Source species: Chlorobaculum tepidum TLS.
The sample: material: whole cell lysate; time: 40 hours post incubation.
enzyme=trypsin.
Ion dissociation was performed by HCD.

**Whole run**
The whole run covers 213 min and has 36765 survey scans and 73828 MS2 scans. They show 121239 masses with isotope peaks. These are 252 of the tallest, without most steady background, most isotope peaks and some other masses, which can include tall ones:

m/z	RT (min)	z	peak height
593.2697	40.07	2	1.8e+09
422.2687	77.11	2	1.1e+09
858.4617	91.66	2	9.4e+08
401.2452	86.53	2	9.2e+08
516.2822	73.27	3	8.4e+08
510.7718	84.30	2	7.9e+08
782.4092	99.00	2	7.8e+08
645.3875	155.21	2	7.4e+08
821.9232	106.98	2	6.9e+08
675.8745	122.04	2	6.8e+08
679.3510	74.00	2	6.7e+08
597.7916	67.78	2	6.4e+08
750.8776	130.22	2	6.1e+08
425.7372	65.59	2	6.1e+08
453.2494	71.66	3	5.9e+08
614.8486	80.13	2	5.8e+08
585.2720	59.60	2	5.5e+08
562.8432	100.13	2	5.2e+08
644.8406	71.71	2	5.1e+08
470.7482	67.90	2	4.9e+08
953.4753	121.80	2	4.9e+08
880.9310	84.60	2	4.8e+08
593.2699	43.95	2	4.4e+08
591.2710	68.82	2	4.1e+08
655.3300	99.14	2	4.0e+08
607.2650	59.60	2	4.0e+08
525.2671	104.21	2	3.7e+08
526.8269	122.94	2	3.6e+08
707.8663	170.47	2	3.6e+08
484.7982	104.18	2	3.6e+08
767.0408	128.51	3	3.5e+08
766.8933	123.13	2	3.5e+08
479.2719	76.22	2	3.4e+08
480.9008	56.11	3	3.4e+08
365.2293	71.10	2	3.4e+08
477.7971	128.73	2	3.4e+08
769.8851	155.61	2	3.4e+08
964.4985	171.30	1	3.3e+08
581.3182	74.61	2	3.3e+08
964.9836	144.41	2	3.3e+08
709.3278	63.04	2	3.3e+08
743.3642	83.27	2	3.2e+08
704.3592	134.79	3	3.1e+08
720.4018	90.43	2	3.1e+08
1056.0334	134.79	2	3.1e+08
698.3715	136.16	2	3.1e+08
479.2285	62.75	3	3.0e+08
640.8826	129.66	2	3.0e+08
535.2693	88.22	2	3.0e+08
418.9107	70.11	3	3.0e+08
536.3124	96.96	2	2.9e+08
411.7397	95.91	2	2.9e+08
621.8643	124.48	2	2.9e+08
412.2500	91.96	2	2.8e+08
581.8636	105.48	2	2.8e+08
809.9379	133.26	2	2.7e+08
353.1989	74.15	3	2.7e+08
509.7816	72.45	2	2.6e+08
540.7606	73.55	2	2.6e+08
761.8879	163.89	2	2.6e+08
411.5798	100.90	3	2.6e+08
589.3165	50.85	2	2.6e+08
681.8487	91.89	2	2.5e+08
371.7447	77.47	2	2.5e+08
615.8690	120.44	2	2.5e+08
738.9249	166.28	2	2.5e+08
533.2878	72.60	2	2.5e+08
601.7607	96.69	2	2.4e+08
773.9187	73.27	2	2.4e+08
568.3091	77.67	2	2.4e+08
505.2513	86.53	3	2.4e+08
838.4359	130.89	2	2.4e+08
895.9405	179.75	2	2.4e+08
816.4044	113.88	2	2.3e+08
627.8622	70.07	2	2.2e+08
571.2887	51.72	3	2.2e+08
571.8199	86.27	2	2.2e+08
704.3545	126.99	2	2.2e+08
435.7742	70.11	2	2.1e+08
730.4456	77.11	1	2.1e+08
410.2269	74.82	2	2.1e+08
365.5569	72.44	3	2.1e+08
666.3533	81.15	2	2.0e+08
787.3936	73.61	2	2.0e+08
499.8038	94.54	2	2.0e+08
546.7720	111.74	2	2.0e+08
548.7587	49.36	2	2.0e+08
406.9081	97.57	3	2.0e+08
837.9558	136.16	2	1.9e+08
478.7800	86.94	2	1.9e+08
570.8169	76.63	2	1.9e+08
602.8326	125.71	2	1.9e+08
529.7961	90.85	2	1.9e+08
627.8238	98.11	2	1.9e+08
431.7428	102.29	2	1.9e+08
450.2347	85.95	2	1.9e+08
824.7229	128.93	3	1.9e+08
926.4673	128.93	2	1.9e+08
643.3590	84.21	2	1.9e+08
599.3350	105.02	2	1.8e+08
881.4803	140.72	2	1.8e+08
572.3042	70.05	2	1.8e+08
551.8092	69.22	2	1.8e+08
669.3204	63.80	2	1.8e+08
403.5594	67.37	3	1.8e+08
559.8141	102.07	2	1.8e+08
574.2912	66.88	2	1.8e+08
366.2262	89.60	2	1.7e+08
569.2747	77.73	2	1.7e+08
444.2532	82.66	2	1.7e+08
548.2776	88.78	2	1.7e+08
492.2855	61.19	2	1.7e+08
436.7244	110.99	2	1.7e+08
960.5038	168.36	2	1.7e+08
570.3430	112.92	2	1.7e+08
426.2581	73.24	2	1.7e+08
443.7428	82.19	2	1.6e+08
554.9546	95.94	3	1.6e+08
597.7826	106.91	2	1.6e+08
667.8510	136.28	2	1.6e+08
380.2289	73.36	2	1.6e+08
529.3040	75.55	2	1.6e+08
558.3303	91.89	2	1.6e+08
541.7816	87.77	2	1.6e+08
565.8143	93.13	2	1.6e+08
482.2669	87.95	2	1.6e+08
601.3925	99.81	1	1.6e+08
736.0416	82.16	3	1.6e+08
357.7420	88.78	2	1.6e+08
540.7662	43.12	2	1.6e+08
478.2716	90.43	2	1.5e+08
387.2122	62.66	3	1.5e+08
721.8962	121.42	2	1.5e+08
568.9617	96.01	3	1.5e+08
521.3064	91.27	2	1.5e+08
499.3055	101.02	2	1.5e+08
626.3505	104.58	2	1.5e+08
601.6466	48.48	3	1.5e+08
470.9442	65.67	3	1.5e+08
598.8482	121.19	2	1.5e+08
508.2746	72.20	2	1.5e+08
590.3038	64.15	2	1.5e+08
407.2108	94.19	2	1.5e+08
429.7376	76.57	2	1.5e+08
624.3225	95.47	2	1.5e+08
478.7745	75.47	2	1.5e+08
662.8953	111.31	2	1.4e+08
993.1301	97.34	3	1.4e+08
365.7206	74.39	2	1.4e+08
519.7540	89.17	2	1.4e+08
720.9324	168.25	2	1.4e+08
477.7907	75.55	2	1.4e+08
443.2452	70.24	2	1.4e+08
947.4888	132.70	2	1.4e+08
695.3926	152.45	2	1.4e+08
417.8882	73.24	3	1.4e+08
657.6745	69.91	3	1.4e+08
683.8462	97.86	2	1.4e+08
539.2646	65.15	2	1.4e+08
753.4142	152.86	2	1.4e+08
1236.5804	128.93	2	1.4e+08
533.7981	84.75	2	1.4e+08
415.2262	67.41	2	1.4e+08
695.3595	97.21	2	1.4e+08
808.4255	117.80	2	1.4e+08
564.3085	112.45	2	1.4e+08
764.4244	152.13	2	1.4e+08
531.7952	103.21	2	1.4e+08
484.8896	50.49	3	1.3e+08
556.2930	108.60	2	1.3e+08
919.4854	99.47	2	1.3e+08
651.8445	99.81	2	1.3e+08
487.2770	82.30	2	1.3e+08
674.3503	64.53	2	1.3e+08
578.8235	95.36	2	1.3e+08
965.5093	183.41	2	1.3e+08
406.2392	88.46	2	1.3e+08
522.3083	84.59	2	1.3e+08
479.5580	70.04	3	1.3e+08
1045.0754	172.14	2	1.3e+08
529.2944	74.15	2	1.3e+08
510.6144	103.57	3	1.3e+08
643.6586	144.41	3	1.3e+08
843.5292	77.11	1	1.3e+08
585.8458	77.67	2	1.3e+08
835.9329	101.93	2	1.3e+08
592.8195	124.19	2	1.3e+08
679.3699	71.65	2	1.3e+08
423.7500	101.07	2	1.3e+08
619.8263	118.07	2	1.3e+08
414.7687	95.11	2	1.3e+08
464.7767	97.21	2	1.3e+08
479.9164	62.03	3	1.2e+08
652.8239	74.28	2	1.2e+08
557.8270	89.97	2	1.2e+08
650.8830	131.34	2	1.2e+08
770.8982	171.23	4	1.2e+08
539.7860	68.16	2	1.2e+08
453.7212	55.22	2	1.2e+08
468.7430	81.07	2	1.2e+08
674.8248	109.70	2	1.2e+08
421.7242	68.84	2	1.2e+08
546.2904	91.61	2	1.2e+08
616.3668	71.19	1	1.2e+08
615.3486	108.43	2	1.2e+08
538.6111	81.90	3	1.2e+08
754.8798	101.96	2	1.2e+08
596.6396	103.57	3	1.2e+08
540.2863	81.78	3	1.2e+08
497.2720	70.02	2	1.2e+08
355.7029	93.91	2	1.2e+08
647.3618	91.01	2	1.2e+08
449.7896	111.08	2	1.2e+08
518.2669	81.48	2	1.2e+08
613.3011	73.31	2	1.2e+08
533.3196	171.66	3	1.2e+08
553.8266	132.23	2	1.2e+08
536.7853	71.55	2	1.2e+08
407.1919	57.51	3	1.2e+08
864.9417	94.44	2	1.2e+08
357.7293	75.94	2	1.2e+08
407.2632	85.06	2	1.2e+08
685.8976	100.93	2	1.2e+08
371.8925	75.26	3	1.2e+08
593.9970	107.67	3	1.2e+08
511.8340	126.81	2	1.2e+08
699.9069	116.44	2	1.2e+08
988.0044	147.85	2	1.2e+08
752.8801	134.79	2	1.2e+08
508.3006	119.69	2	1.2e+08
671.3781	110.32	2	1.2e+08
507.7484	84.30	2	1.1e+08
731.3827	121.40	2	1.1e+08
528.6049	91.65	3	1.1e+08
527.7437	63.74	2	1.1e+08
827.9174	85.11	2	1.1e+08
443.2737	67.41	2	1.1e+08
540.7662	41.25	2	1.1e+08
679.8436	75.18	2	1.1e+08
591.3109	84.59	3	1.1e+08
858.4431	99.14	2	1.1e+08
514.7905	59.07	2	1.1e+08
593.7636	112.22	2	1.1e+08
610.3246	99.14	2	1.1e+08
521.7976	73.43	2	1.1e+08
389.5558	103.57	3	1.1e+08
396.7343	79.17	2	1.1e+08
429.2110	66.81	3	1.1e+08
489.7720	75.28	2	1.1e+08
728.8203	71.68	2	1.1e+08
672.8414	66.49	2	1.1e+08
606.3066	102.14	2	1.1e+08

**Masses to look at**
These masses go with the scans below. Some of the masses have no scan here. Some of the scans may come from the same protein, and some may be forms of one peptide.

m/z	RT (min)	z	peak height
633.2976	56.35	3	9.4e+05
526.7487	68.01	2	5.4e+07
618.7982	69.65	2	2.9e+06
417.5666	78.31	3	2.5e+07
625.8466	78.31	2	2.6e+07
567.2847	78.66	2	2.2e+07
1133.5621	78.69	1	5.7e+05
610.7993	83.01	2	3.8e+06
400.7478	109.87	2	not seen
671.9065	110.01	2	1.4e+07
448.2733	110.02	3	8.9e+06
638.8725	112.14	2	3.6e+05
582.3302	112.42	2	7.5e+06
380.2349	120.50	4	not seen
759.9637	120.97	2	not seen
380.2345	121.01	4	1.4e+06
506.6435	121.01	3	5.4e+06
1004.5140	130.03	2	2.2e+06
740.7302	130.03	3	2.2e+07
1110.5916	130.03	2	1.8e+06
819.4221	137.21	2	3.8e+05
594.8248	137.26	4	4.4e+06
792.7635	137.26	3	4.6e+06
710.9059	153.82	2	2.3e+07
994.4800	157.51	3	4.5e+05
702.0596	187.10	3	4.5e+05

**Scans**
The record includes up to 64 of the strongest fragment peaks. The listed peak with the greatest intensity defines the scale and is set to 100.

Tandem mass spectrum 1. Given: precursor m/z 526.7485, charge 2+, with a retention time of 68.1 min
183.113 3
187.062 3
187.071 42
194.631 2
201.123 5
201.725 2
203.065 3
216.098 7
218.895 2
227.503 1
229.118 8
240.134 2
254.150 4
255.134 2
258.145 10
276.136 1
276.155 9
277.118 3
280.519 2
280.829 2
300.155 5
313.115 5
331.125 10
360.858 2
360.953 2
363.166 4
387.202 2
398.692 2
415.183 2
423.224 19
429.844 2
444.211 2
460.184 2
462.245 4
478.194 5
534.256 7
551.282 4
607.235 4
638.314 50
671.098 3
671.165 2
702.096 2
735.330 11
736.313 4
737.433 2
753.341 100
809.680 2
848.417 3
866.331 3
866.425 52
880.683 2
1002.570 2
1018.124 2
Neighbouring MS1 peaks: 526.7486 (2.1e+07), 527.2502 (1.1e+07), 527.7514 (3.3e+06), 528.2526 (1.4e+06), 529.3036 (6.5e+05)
Match: DALDSQFEK
Conf.: 0.99
Source protein: Chaperone protein HtpG (htpG, Q8KE61)
Assignments: b2+ 187.07, internal LD-CO 201.12, internal DS 203.07, internal SQ 216.10, internal LD 229.12, y2-H2O+ 258.15, internal QF 276.14, y2+ 276.16, internal FE 277.12, b3+ 300.16, internal DSQ-H2O 313.12, internal DSQ 331.13, internal SQF 363.17, b4+ 415.18, y3+ 423.22, internal LDSQ 444.21, internal DSQF 478.19, y4-NH3+ 534.26, y4+ 551.28, y5+ 638.31, y6-H2O+ 735.33, y6-NH3+ 736.31, y6+ 753.34, y7-H2O+ 848.42, y7+ 866.43

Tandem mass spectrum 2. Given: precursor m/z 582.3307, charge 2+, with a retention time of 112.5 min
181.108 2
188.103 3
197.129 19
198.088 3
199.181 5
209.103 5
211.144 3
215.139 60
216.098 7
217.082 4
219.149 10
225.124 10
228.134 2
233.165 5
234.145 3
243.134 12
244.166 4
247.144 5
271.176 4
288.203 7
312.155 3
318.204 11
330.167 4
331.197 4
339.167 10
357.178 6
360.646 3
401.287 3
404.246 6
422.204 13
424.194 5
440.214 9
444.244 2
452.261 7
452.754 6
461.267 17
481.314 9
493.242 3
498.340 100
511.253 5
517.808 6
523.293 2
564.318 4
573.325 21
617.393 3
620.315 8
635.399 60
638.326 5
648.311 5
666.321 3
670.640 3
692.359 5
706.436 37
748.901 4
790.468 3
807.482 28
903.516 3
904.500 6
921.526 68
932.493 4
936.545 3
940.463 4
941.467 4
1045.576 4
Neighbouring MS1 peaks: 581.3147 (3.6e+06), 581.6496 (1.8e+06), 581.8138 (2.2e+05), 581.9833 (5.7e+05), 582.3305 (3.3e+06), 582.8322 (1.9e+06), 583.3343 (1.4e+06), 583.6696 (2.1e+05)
Match: EINTAHPIIR
Conf.: 0.99
Source protein: Chaperone protein HtpG (htpG, Q8KE61)
Assignments: internal AH-CO 181.11, internal NT-CO 188.10, internal NT-H2O 198.09, internal AH 209.10, internal PI 211.14, a2+ 215.14, internal NT 216.10, b2-H2O+ 225.12, internal IN 228.13, b2+ 243.13, y2-NH3+ 271.18, y2+ 288.20, y5++ 318.20, b3-H2O+ 339.17, b3+ 357.18, y3+ 401.29, y7++ 404.25, internal NTAH 424.19, b4-H2O+ 440.21, y8-H2O++ 452.26, y8-NH3++ 452.75, y8++ 461.27, y4-NH3+ 481.31, y4+ 498.34, b5-H2O+ 511.25, y9++ 517.81, prec-H2O++ 573.33, y5+ 635.40, a6+ 638.33, b6-H2O+ 648.31, b6+ 666.32, y6+ 706.44, y7+ 807.48, y8-H2O+ 903.52, y8-NH3+ 904.50, y8+ 921.53

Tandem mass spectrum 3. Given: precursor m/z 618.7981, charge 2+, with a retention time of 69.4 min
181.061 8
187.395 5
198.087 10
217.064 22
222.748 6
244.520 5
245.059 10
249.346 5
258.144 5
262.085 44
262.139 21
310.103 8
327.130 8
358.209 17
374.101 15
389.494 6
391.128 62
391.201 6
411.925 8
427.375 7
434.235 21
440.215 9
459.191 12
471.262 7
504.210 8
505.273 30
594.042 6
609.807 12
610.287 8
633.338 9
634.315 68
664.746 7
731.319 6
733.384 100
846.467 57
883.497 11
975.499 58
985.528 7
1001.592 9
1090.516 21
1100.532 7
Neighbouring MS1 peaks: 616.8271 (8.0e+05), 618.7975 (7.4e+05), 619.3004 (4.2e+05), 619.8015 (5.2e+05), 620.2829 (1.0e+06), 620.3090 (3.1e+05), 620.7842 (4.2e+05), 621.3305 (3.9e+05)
Match: M(+15.99)NELVEAATRS
Conf.: 0.99
Source protein: Chaperone protein HtpG (htpG, Q8KE61)
Assignments: b2-CH4SO+ 198.09, b2-NH3+ 245.06, b2+ 262.09, b3-CH4SO+ 327.13, b3-NH3+ 374.10, b3+ 391.13, y4+ 434.24, b4-CH4SO+ 440.22, b4+ 504.21, y5+ 505.27, prec-NH3++ 610.29, y6+ 634.32, y7+ 733.38, y8+ 846.47

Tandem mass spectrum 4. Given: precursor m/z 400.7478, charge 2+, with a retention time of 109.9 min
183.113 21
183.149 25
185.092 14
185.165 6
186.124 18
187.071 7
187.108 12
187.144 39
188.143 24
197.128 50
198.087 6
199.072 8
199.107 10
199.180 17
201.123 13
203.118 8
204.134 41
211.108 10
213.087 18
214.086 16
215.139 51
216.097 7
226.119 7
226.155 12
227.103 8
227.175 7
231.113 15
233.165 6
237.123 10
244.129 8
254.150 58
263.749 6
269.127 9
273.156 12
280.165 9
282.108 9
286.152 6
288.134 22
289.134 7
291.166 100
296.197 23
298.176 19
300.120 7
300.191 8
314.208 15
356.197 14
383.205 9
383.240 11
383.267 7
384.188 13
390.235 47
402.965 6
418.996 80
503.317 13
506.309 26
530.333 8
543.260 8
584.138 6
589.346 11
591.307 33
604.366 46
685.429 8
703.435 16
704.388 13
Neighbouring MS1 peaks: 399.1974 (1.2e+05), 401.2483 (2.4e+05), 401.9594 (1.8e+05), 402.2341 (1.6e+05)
Match: PVTLVSGK
Conf.: 0.99
Source protein: Chaperone protein HtpG (htpG, Q8KE61)
Assignments: y2-H2O+ 186.12, y2-NH3+ 187.11, b2+ 197.13, y2+ 204.13, internal VSG-H2O 226.12, internal VSG 244.13, y3-H2O+ 273.16, b3-H2O+ 280.17, y3+ 291.17, internal VTL-H2O 296.20, b3+ 298.18, internal LVS 300.19, internal VTL 314.21, y4+ 390.24, y5+ 503.32, y6+ 604.37, y7-H2O+ 685.43, y7+ 703.44

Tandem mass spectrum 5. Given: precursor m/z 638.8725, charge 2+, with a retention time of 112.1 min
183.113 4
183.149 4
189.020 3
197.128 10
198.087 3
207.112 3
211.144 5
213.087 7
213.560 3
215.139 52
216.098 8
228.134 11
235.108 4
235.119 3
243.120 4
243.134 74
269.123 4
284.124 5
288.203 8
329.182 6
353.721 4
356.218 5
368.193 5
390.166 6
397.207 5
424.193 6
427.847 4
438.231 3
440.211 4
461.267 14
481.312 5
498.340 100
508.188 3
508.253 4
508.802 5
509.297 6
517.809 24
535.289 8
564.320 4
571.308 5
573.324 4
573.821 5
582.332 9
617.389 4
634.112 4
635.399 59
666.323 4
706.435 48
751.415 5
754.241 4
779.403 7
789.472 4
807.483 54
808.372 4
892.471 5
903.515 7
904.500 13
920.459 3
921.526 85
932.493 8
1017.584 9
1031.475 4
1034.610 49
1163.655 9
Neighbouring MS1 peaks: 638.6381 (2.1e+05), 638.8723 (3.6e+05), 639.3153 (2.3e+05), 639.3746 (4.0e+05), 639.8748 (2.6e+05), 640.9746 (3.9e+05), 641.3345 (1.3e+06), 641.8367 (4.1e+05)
Relative to scan 2, the neutral mass is about 113.08 Da heavier. Shared peaks include that scan's y2+, y4+, y5+, y6+, y7+, y8+, y8++ and y9++. Shifted by that mass: scan 2's b2+ to 356.22 (b3+ here), b6+ to 779.40 (b7+ here).
Match: LEINTAHPIIR
Conf.: 0.99
Source protein: Chaperone protein HtpG (htpG, Q8KE61)
Assignments: internal PI-CO 183.15, internal NT-H2O 198.09, internal PI 211.14, a2+ 215.14, internal NT 216.10, internal IN 228.13, internal HP 235.12, b2+ 243.13, y2+ 288.20, internal INT 329.18, y6++ 353.72, b3+ 356.22, internal NTAH 424.19, y8++ 461.27, y4-NH3+ 481.31, y4+ 498.34, y9-H2O++ 508.80, y9-NH3++ 509.30, y9++ 517.81, b5+ 571.31, y10-H2O++ 573.32, y10-NH3++ 573.82, y10++ 582.33, y5+ 635.40, y6+ 706.44, b7+ 779.40, y7-H2O+ 789.47, y7+ 807.48, y8-H2O+ 903.52, y8-NH3+ 904.50, y8+ 921.53, y9-NH3+ 1017.58, y9+ 1034.61, y10+ 1163.66

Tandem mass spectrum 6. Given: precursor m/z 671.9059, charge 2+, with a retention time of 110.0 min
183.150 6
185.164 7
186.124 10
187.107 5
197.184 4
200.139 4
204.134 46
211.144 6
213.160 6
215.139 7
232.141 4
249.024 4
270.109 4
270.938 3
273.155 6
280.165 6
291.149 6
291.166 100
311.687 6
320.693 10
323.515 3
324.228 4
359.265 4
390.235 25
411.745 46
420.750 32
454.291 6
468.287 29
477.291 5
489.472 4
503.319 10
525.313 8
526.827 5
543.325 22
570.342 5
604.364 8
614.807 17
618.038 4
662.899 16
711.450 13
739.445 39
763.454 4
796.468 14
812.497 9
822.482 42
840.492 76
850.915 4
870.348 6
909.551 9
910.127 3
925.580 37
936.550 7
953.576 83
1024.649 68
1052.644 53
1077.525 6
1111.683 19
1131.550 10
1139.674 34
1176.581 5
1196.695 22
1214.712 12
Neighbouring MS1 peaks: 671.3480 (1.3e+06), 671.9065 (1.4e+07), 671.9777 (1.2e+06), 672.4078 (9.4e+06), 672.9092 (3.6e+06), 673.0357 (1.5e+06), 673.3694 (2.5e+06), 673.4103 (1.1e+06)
Relative to scan 4, the neutral mass is about 542.32 Da heavier. The peaks in common include that scan's y2+, y3+, y4+, y5+ and y6+. Moved by the same mass: scan 4's b2+ to 739.45 (b7+ here), b3+ to 840.49 (b8+ here).
Match: RLVSSPVTLVSGK
Conf.: 0.99
Source protein: Chaperone protein HtpG (htpG, Q8KE61)
Assignments: internal LV-CO 185.16, y2-H2O+ 186.12, y2-NH3+ 187.11, y2+ 204.13, internal LV 213.16, internal TL 215.14, y3-H2O+ 273.16, y3+ 291.17, b6-H2O++ 311.69, b6++ 320.69, y4+ 390.24, b8-H2O++ 411.75, b8++ 420.75, b9-H2O++ 468.29, b9++ 477.29, y5+ 503.32, b5-H2O+ 525.31, b10++ 526.83, b5+ 543.33, b11++ 570.34, y6+ 604.36, prec-H2O++ 662.90, a7+ 711.45, b7+ 739.45, a8+ 812.50, b8-H2O+ 822.48, b8+ 840.49, a9+ 925.58, b9-NH3+ 936.55, b9+ 953.58, a10+ 1024.65, b10+ 1052.64, a11+ 1111.68, b11+ 1139.67, b12+ 1196.70

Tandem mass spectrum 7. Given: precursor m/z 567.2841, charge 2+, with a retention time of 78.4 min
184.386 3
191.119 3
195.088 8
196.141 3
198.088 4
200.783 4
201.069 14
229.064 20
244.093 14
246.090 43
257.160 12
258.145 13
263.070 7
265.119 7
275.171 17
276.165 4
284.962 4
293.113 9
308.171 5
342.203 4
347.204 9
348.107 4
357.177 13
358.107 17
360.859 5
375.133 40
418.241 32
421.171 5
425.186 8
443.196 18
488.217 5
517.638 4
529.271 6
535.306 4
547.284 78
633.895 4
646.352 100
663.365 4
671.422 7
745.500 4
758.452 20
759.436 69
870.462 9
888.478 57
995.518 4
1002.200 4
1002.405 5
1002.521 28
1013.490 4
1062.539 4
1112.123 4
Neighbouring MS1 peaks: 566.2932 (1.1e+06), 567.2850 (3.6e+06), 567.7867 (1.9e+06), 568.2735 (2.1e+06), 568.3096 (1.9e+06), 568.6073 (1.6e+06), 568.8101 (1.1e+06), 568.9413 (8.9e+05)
Match: MNELVEAATR
Conf.: 0.99
Source protein: Chaperone protein HtpG (htpG, Q8KE61)
Assignments: b2-NH3+ 229.06, internal NE 244.09, b2+ 246.09, y2+ 276.17, internal ELV 342.20, y3+ 347.20, internal NEL 357.18, b3-NH3+ 358.11, b3+ 375.13, y4+ 418.24, b4+ 488.22, y5-H2O+ 529.27, y5+ 547.28, y6+ 646.35, y7+ 759.44, y8-H2O+ 870.46, y8+ 888.48, y9+ 1002.52

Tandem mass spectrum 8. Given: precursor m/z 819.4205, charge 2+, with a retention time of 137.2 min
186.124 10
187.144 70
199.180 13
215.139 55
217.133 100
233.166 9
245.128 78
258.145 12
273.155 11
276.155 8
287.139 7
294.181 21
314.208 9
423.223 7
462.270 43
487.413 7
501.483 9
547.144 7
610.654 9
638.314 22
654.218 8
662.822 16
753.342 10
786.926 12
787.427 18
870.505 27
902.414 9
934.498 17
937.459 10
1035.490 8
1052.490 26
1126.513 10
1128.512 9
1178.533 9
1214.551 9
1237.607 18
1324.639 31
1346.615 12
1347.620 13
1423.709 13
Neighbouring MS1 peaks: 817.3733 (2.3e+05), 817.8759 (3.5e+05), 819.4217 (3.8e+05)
Compared with scan 1, the neutral mass is about 585.34 Da heavier. Recurring here: that scan's y2+, y3+, y5+ and y6+.
Match: TLVSGKDALDSQFEK
Conf.: 0.99
Source protein: Chaperone protein HtpG (htpG, Q8KE61)
Assignments: a2+ 187.14, b2+ 215.14, y2-H2O+ 258.15, internal SGK 273.16, y2+ 276.16, b3+ 314.21, y3+ 423.22, y5+ 638.31, y12++ 662.82, y6+ 753.34, y8+ 937.46, y9+ 1052.49, y11+ 1237.61, y12+ 1324.64, y13+ 1423.71

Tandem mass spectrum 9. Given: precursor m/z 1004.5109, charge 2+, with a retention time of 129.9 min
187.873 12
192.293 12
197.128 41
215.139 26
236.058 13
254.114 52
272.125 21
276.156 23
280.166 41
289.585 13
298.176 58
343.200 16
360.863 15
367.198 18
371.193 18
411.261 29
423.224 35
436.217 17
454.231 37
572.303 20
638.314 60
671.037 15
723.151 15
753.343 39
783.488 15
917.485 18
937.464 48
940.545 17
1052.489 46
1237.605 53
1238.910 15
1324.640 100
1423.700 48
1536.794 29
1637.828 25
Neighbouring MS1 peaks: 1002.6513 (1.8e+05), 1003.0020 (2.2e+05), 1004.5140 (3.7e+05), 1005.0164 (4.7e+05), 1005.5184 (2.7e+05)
Compared with scan 8, the neutral mass is about 370.18 Da heavier. The peaks in common include scan 8's y3+, y5+, y6+, y8+, y9+, y11+, y12+ and y13+.
Match: SSPVTLVSGKDALDSQFEK
Conf.: 0.99
Source protein: Chaperone protein HtpG (htpG, Q8KE61)
Assignments: internal PV 197.13, internal TL 215.14, b3-H2O+ 254.11, b3+ 272.13, y2+ 276.16, internal PVT-H2O 280.17, internal PVT 298.18, a4+ 343.20, b4+ 371.19, internal PVTL 411.26, y3+ 423.22, b5-H2O+ 454.23, y5+ 638.31, y6+ 753.34, y17++ 917.49, y8+ 937.46, y9+ 1052.49, y11+ 1237.61, y12+ 1324.64, y13+ 1423.70, y14+ 1536.79, y15+ 1637.83

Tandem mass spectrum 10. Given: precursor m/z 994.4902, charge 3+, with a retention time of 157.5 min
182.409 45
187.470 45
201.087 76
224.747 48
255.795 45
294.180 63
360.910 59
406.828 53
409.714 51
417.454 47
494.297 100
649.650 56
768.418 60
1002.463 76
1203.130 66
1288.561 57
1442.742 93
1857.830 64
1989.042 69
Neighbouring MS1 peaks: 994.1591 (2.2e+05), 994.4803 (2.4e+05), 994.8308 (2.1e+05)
Match: AEIDM(+15.99)STVEPEGERLSAEGTVGVISLFK via the M+1 peak
Conf.: 0.60
Source protein: Chaperone protein HtpG (htpG, Q8KE61), if the peptide is right
Assignments: b2+ 201.09, y2+ 294.18, y4+ 494.30, y23++ 1203.13

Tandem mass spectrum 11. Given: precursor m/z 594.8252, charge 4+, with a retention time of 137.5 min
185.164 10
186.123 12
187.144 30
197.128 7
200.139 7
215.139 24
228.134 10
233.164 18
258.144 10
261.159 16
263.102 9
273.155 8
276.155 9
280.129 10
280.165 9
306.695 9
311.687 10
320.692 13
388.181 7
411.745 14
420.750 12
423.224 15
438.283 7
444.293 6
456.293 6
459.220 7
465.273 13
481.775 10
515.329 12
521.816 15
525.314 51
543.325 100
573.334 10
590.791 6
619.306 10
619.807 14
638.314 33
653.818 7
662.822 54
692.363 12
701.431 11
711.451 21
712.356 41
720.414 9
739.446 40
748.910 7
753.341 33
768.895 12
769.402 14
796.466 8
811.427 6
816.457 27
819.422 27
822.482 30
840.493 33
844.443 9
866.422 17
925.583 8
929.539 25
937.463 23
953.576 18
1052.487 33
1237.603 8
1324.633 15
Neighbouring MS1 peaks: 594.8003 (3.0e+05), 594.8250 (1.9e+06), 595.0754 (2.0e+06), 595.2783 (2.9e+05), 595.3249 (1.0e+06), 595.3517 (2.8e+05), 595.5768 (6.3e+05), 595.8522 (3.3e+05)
Relative to scan 9, this peptide measures about 368.26 Da heavier. Recurring here: that scan's y2+, y3+, y5+, y6+, y8+, y9+, y11+ and y12+. Moved by the same mass: that scan's b4+ to 739.45 (b7+ here).
Match: RLVSSPVTLVSGKDALDSQFEK
Conf.: 0.99
Source protein: Chaperone protein HtpG (htpG, Q8KE61)
Assignments: internal GK 186.12, internal TL-CO 187.14, internal PV 197.13, internal TL 215.14, y2-H2O+ 258.14, internal SGK 273.16, y2+ 276.16, b6-H2O++ 311.69, b6++ 320.69, internal SGKD 388.18, b8-H2O++ 411.75, b8++ 420.75, y3+ 423.22, b4-H2O+ 438.28, b4+ 456.29, a5+ 515.33, b5-H2O+ 525.31, b5+ 543.33, y10++ 590.79, y11++ 619.31, y11++ isotope 619.81, y5+ 638.31, y12-H2O++ 653.82, y12++ 662.82, a7+ 711.45, y13++ 712.36, b14++ 720.41, b7+ 739.45, y6+ 753.34, y14++ 768.90, y14++ isotope 769.40, y15++ 819.42, b8-H2O+ 822.48, b8+ 840.49, y7+ 866.42, a9+ 925.58, y8+ 937.46, b9+ 953.58, y9+ 1052.49, y11+ 1237.60, y12+ 1324.63

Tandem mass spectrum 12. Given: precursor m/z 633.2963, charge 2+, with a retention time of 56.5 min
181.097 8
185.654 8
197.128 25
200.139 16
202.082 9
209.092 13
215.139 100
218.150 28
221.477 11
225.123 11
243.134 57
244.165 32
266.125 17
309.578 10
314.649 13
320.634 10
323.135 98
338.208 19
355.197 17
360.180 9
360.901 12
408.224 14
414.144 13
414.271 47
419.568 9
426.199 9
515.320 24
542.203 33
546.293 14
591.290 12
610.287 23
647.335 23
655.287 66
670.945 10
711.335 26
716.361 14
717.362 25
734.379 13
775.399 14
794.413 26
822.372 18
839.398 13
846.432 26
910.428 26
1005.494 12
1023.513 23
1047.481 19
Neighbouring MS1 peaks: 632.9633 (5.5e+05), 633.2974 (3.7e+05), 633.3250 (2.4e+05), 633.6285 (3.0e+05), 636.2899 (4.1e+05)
Match: no reliable match
Seems to contain ions of: EIIAQTGATSM(+15.99)K (2+), giving b2+ 243.13, y6+ 610.29, y7+ 711.34, y8+ 839.40, y9+ 910.43, y10+ 1023.51

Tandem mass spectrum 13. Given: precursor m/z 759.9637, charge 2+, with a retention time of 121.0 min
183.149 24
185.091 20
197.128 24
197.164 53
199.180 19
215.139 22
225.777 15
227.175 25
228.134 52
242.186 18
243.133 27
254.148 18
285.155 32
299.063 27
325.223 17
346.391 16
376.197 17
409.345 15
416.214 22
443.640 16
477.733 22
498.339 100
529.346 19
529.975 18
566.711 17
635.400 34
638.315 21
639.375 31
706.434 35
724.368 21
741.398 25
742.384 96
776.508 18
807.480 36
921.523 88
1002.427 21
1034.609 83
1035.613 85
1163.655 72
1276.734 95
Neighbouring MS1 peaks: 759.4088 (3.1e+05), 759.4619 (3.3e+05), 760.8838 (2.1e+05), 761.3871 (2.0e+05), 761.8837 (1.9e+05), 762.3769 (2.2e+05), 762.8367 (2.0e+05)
Match: KILEINTAHPIIR via the M+1 peak
Conf.: 0.99
Source protein: Chaperone protein HtpG (htpG, Q8KE61)
Assignments: b2+ 242.19, y4+ 498.34, y5+ 635.40, y6+ 706.43, y7+ 807.48, y8+ 921.52, y9+ 1034.61, y9+ isotope 1035.61, y10+ 1163.66, y11+ 1276.73

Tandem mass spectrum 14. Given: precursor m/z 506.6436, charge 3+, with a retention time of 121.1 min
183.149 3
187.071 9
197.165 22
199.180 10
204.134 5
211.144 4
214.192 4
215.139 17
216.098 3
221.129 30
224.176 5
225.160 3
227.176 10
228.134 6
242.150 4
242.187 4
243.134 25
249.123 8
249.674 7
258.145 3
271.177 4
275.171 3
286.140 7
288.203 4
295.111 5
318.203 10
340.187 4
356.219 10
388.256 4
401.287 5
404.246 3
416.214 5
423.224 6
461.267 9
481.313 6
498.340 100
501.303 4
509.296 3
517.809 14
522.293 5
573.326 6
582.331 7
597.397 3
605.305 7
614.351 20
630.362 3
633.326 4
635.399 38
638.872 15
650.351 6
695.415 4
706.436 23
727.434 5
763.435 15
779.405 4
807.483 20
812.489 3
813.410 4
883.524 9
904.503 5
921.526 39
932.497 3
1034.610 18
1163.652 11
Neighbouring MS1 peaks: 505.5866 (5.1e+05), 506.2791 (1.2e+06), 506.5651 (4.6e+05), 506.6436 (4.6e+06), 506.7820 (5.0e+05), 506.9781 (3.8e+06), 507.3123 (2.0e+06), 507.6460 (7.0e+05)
Relative to scan 5, this peptide measures about 241.18 Da heavier. Shared peaks include scan 5's y6+, y7+, y8+, y8++, y9+, y9++, y10+ and y10++. Moved by the same mass: that scan's b3+ to 597.40 (b5+ here), b5+ to 812.49 (b7+ here).
Match: KILEINTAHPIIR
Conf.: 0.99
Source protein: Chaperone protein HtpG (htpG, Q8KE61)
Assignments: internal PI-CO 183.15, internal IL-CO 199.18, internal PI 211.14, a2+ 214.19, internal LE-CO 215.14, internal NT 216.10, b2-H2O+ 224.18, b2-NH3+ 225.16, internal IL 227.18, internal IN 228.13, b2+ 242.19, internal LE 243.13, y4++ 249.67, y2-NH3+ 271.18, y2+ 288.20, y5++ 318.20, internal ILE 356.22, y3+ 401.29, y7++ 404.25, y8++ 461.27, y4-NH3+ 481.31, y4+ 498.34, y9-NH3++ 509.30, y9++ 517.81, y10-H2O++ 573.33, y10++ 582.33, b5+ 597.40, y11-NH3++ 630.36, y5+ 635.40, y11++ 638.87, y12++ 695.42, y6+ 706.44, y7+ 807.48, b7+ 812.49, b8+ 883.52, y8-NH3+ 904.50, y8+ 921.53, y9+ 1034.61, y10+ 1163.65

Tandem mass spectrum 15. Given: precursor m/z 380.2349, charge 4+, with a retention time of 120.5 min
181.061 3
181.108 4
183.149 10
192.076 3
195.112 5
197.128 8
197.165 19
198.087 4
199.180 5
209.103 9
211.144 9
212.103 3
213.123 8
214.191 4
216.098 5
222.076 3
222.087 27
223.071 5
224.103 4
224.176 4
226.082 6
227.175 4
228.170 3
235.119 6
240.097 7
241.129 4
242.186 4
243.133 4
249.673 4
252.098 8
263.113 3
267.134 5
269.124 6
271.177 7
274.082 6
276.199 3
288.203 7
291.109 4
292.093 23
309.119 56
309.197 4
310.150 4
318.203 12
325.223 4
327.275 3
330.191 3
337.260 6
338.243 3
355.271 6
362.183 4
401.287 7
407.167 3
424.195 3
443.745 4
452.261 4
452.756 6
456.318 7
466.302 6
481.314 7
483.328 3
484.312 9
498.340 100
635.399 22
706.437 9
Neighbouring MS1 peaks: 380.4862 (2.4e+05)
Same neutral mass as scan 14, at another charge. Recurring here: that scan's b2+, y2+, y3+, y4+, y4++, y5+, y5++ and y6+.
Match: KILEINTAHPIIR
Conf.: 0.99
Source protein: Chaperone protein HtpG (htpG, Q8KE61)
Assignments: internal AH-CO 181.11, internal PI-CO 183.15, internal NT-H2O 198.09, internal IL-CO 199.18, internal AH 209.10, internal PI 211.14, a2+ 214.19, internal NT 216.10, b2-H2O+ 224.18, internal IL 227.18, internal HP 235.12, b2+ 242.19, internal LE 243.13, y4++ 249.67, y2-NH3+ 271.18, y2+ 288.20, internal TAH 310.15, y5++ 318.20, a3+ 327.28, b3-H2O+ 337.26, b3-NH3+ 338.24, b3+ 355.27, y3+ 401.29, internal NTAH 424.20, y8-H2O++ 452.26, y8-NH3++ 452.76, a4+ 456.32, b4-H2O+ 466.30, y4-NH3+ 481.31, b4+ 484.31, y4+ 498.34, y5+ 635.40, y6+ 706.44

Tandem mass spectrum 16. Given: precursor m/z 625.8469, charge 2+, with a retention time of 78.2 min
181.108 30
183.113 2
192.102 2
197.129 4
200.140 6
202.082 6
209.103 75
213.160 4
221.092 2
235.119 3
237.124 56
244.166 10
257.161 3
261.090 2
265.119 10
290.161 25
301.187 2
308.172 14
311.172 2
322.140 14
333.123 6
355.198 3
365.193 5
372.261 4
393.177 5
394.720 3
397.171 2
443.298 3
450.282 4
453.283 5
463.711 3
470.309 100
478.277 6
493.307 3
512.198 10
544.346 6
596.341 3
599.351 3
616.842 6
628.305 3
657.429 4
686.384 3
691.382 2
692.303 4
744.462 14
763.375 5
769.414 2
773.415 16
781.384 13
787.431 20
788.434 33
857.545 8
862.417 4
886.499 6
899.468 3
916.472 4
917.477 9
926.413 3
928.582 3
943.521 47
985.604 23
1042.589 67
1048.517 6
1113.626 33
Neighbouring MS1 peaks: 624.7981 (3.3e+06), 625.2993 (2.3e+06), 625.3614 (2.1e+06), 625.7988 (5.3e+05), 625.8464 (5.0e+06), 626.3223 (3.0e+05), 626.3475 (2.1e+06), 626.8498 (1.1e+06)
Match: HAVGLSTDPVVR
Conf.: 0.99
Source protein: Chaperone protein HtpG (htpG, Q8KE61)
Assignments: a2+ 181.11, internal PV 197.13, b2+ 209.10, y2-NH3+ 257.16, b3-H2O+ 290.16, b3+ 308.17, b4+ 365.19, a5+ 450.28, y4-NH3+ 453.28, y4+ 470.31, b5+ 478.28, prec-H2O++ 616.84, y6+ 686.38, b8-H2O+ 763.38, y7+ 773.42, b8+ 781.38, y8+ 886.50, y9+ 943.52, y10+ 1042.59, y11+ 1113.63

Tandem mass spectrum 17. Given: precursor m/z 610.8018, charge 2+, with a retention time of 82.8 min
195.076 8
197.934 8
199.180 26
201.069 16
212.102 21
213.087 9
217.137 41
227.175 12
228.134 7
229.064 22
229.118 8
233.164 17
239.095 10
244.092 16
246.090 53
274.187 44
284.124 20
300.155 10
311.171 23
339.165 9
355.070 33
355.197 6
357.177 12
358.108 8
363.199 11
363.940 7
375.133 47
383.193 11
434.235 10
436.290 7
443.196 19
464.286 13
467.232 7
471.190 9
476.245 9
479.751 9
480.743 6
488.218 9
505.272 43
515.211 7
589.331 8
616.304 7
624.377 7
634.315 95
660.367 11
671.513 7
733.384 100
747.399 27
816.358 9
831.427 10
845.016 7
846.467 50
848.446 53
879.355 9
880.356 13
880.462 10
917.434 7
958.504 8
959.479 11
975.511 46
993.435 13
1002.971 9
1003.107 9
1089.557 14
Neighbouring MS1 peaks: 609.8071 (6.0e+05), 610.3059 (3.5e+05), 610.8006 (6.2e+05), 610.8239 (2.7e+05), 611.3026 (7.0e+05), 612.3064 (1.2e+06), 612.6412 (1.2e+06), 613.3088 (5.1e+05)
Compared with scan 3, this peptide measures about 15.99 Da lighter. The peaks in common include that scan's y4+, y5+, y6+, y7+ and y8+. Shifted by that mass: scan 3's b2+ to 246.09, b3+ to 375.13, b4+ to 488.22.
Match: MNELVEAATRS
Conf.: 0.99
Source protein: Chaperone protein HtpG (htpG, Q8KE61)
Assignments: b2-NH3+ 229.06, internal VE 229.12, internal NE 244.09, b2+ 246.09, internal VEA 300.16, internal NEL-H2O 339.17, internal NEL 357.18, b3-NH3+ 358.11, y3+ 363.20, b3+ 375.13, y4+ 434.24, b4-NH3+ 471.19, b4+ 488.22, y5+ 505.27, y6-H2O+ 616.30, y6+ 634.32, y7+ 733.38, y8+ 846.47, y9+ 975.51, y10+ 1089.56
Looks chimeric with: MLQTSAISDVR (2+), giving y2+ 274.19, y4+ 476.25, y5+ 589.33, y6+ 660.37, y7+ 747.40, y8+ 848.45

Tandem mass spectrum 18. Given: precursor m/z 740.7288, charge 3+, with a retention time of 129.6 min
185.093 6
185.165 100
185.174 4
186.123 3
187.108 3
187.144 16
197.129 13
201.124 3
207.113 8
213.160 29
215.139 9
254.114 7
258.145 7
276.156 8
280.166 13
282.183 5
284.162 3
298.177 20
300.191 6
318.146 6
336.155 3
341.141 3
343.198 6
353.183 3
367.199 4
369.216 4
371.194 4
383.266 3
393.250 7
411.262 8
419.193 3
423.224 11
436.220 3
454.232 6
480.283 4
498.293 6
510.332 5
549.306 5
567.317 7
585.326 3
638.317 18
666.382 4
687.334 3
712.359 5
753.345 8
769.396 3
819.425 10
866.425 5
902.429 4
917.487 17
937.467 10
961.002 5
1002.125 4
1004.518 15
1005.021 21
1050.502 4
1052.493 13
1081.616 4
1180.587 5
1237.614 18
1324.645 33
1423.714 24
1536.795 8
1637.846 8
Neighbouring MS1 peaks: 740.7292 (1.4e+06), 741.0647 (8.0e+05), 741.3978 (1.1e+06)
Relative to scan 11, the neutral mass is about 156.11 Da lighter. Shared peaks include that scan's y6+, y7+, y8+, y9+, y11+, y12+, y13++ and y15++. Shifted by that mass: that scan's b4+ to 300.19 (b3+ here).
Match: LVSSPVTLVSGKDALDSQFEK
Conf.: 0.99
Source protein: Chaperone protein HtpG (htpG, Q8KE61)
Assignments: internal SP 185.09, a2+ 185.17, internal GK 186.12, internal VS 187.11, internal TL-CO 187.14, internal PV 197.13, internal VT 201.12, b2+ 213.16, internal TL 215.14, y2-H2O+ 258.15, y2+ 276.16, internal PVT-H2O 280.17, b3-H2O+ 282.18, internal SPV 284.16, internal PVT 298.18, b3+ 300.19, b4-H2O+ 369.22, internal VSSP 371.19, internal PVTL 411.26, y3+ 423.22, internal PVTLV 510.33, y5+ 638.32, b7-H2O+ 666.38, y13++ 712.36, y6+ 753.35, y15++ 819.43, y7+ 866.43, y17++ 917.49, y8+ 937.47, y18++ 961.00, y19++ 1004.52, y19++ isotope 1005.02, y9+ 1052.49, y10+ 1180.59, y11+ 1237.61, y12+ 1324.65, y13+ 1423.71, y14+ 1536.80, y15+ 1637.85

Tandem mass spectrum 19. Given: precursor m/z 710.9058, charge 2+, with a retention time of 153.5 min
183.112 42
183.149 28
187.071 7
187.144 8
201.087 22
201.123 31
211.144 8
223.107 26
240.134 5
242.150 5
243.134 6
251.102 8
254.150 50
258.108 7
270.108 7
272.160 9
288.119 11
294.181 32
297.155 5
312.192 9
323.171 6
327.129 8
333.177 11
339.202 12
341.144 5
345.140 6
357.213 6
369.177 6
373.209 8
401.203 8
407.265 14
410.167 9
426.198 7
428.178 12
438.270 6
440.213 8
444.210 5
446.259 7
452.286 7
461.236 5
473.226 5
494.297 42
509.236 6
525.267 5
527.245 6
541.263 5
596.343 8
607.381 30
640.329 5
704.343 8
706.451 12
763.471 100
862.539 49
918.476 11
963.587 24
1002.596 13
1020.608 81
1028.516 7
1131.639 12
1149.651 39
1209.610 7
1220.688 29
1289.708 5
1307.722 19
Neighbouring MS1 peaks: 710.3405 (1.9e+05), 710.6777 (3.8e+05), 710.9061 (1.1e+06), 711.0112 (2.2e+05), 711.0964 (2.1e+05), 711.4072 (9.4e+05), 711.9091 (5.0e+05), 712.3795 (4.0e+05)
Match: LSAEGTVGVISLFK
Conf.: 0.99
Source protein: Chaperone protein HtpG (htpG, Q8KE61)
Assignments: b2-H2O+ 183.11, internal EG 187.07, internal AE 201.09, b2+ 201.12, b3-H2O+ 254.15, internal AEG 258.11, internal SAE-H2O 270.11, b3+ 272.16, internal SAE 288.12, y2+ 294.18, internal SAEG 345.14, internal TVGV 357.21, a4+ 373.21, b4+ 401.20, y3+ 407.27, b5-H2O+ 440.21, y4+ 494.30, b6-H2O+ 541.26, y5+ 607.38, b7-H2O+ 640.33, y6+ 706.45, y7+ 763.47, y8+ 862.54, y9+ 963.59, y10-H2O+ 1002.60, y10+ 1020.61, y11-H2O+ 1131.64, y11+ 1149.65, y12+ 1220.69, y13-H2O+ 1289.71, y13+ 1307.72

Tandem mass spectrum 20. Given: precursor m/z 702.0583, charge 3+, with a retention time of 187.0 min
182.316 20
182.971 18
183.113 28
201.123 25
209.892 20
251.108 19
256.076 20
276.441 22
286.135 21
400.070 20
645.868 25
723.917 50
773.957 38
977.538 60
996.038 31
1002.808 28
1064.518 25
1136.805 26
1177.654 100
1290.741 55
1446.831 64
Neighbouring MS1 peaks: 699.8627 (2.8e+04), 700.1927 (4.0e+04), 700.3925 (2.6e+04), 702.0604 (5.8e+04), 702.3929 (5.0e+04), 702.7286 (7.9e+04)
Compared with scan 19, this peptide measures about 683.36 Da heavier. The peaks in common include that scan's b2+. Moved by the same mass: scan 19's y2+ to 977.54 (y8+ here), y4+ to 1177.65 (y10+ here), y5+ to 1290.74 (y11+ here), y7+ to 1446.83 (y13+ here).
Match: LSAEGTVGVISLFKEVLGER
Conf.: 0.90
Source protein: Chaperone protein HtpG (htpG, Q8KE61)
Assignments: b2-H2O+ 183.11, b2+ 201.12, y11++ 645.87, y13++ 723.92, y8+ 977.54, y19++ 996.04, y10+ 1177.65, y11+ 1290.74, y13+ 1446.83

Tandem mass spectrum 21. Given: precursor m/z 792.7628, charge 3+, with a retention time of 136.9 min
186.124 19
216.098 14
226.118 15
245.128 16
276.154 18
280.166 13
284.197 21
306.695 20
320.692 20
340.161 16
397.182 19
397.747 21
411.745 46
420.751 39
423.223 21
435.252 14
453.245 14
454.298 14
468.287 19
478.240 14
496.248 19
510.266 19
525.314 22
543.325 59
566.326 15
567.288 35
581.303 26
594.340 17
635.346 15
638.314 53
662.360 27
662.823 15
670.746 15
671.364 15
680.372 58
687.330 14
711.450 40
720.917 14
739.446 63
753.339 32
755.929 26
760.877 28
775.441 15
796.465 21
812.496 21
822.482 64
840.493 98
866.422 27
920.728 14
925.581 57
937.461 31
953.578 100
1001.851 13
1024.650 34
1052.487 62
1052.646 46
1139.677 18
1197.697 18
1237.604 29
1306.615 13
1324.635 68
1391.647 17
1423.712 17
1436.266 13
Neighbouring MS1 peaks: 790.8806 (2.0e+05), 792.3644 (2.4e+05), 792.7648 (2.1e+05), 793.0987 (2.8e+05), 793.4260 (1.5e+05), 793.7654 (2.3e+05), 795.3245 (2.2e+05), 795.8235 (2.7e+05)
The same neutral mass as scan 11, at another charge. Recurring here: scan 11's y5+, y6+, y7+, y8+, y9+, y11+, y12+ and y12++.
Match: RLVSSPVTLVSGKDALDSQFEK
Conf.: 0.99
Source protein: Chaperone protein HtpG (htpG, Q8KE61)
Assignments: internal GK 186.12, internal SQ 216.10, y2+ 276.15, b6++ 320.69, b8-H2O++ 411.75, b8++ 420.75, y3+ 423.22, b9-H2O++ 468.29, b5-H2O+ 525.31, b5+ 543.33, y5+ 638.31, y12++ 662.82, a7+ 711.45, b7+ 739.45, y6+ 753.34, b15++ 755.93, a8+ 812.50, b8-H2O+ 822.48, b8+ 840.49, y7+ 866.42, a9+ 925.58, y8+ 937.46, b9+ 953.58, a10+ 1024.65, y9+ 1052.49, b10+ 1052.65, b11+ 1139.68, y11+ 1237.60, y12-H2O+ 1306.62, y12+ 1324.64, y13+ 1423.71

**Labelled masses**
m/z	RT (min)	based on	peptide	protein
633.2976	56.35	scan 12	not assigned	-
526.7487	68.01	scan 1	DALDSQFEK	htpG
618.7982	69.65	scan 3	M(+15.99)NELVEAATRS	htpG
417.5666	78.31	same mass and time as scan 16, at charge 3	HAVGLSTDPVVR	htpG
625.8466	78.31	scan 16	HAVGLSTDPVVR	htpG
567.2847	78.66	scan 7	MNELVEAATR	htpG
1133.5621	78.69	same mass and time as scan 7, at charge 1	MNELVEAATR	htpG
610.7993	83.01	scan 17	MNELVEAATRS	htpG
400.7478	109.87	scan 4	PVTLVSGK	htpG
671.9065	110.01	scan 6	RLVSSPVTLVSGK	htpG
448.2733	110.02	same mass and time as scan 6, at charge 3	RLVSSPVTLVSGK	htpG
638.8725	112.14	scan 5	LEINTAHPIIR	htpG
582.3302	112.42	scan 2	EINTAHPIIR	htpG
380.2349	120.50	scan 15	KILEINTAHPIIR	htpG
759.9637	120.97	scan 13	KILEINTAHPIIR via the M+1 peak	htpG
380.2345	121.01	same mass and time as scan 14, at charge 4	KILEINTAHPIIR	htpG
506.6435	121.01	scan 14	KILEINTAHPIIR	htpG
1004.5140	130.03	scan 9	SSPVTLVSGKDALDSQFEK	htpG
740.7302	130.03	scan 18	LVSSPVTLVSGKDALDSQFEK	htpG
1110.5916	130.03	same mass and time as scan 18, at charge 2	LVSSPVTLVSGKDALDSQFEK	htpG
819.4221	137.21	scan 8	TLVSGKDALDSQFEK	htpG
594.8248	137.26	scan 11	RLVSSPVTLVSGKDALDSQFEK	htpG
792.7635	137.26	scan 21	RLVSSPVTLVSGKDALDSQFEK	htpG
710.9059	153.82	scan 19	LSAEGTVGVISLFK	htpG
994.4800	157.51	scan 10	AEIDM(+15.99)STVEPEGERLSAEGTVGVISLFK via the M+1 peak (uncertain)	htpG, if the peptide is right
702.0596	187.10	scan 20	LSAEGTVGVISLFKEVLGER	htpG

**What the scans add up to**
- Scans 1, 2, 3, 4, 5, 6, 7, 8, 9, 11, 13, 14, 15, 16, 17, 18, 19, 20 and 21: 15 peptides of Chaperone protein HtpG (htpG, Q8KE61). These scans cover residues 498-517, 526-547, 563-575, 581-592 and 619-629 of its 629 residues. Scan 10 may belong here too.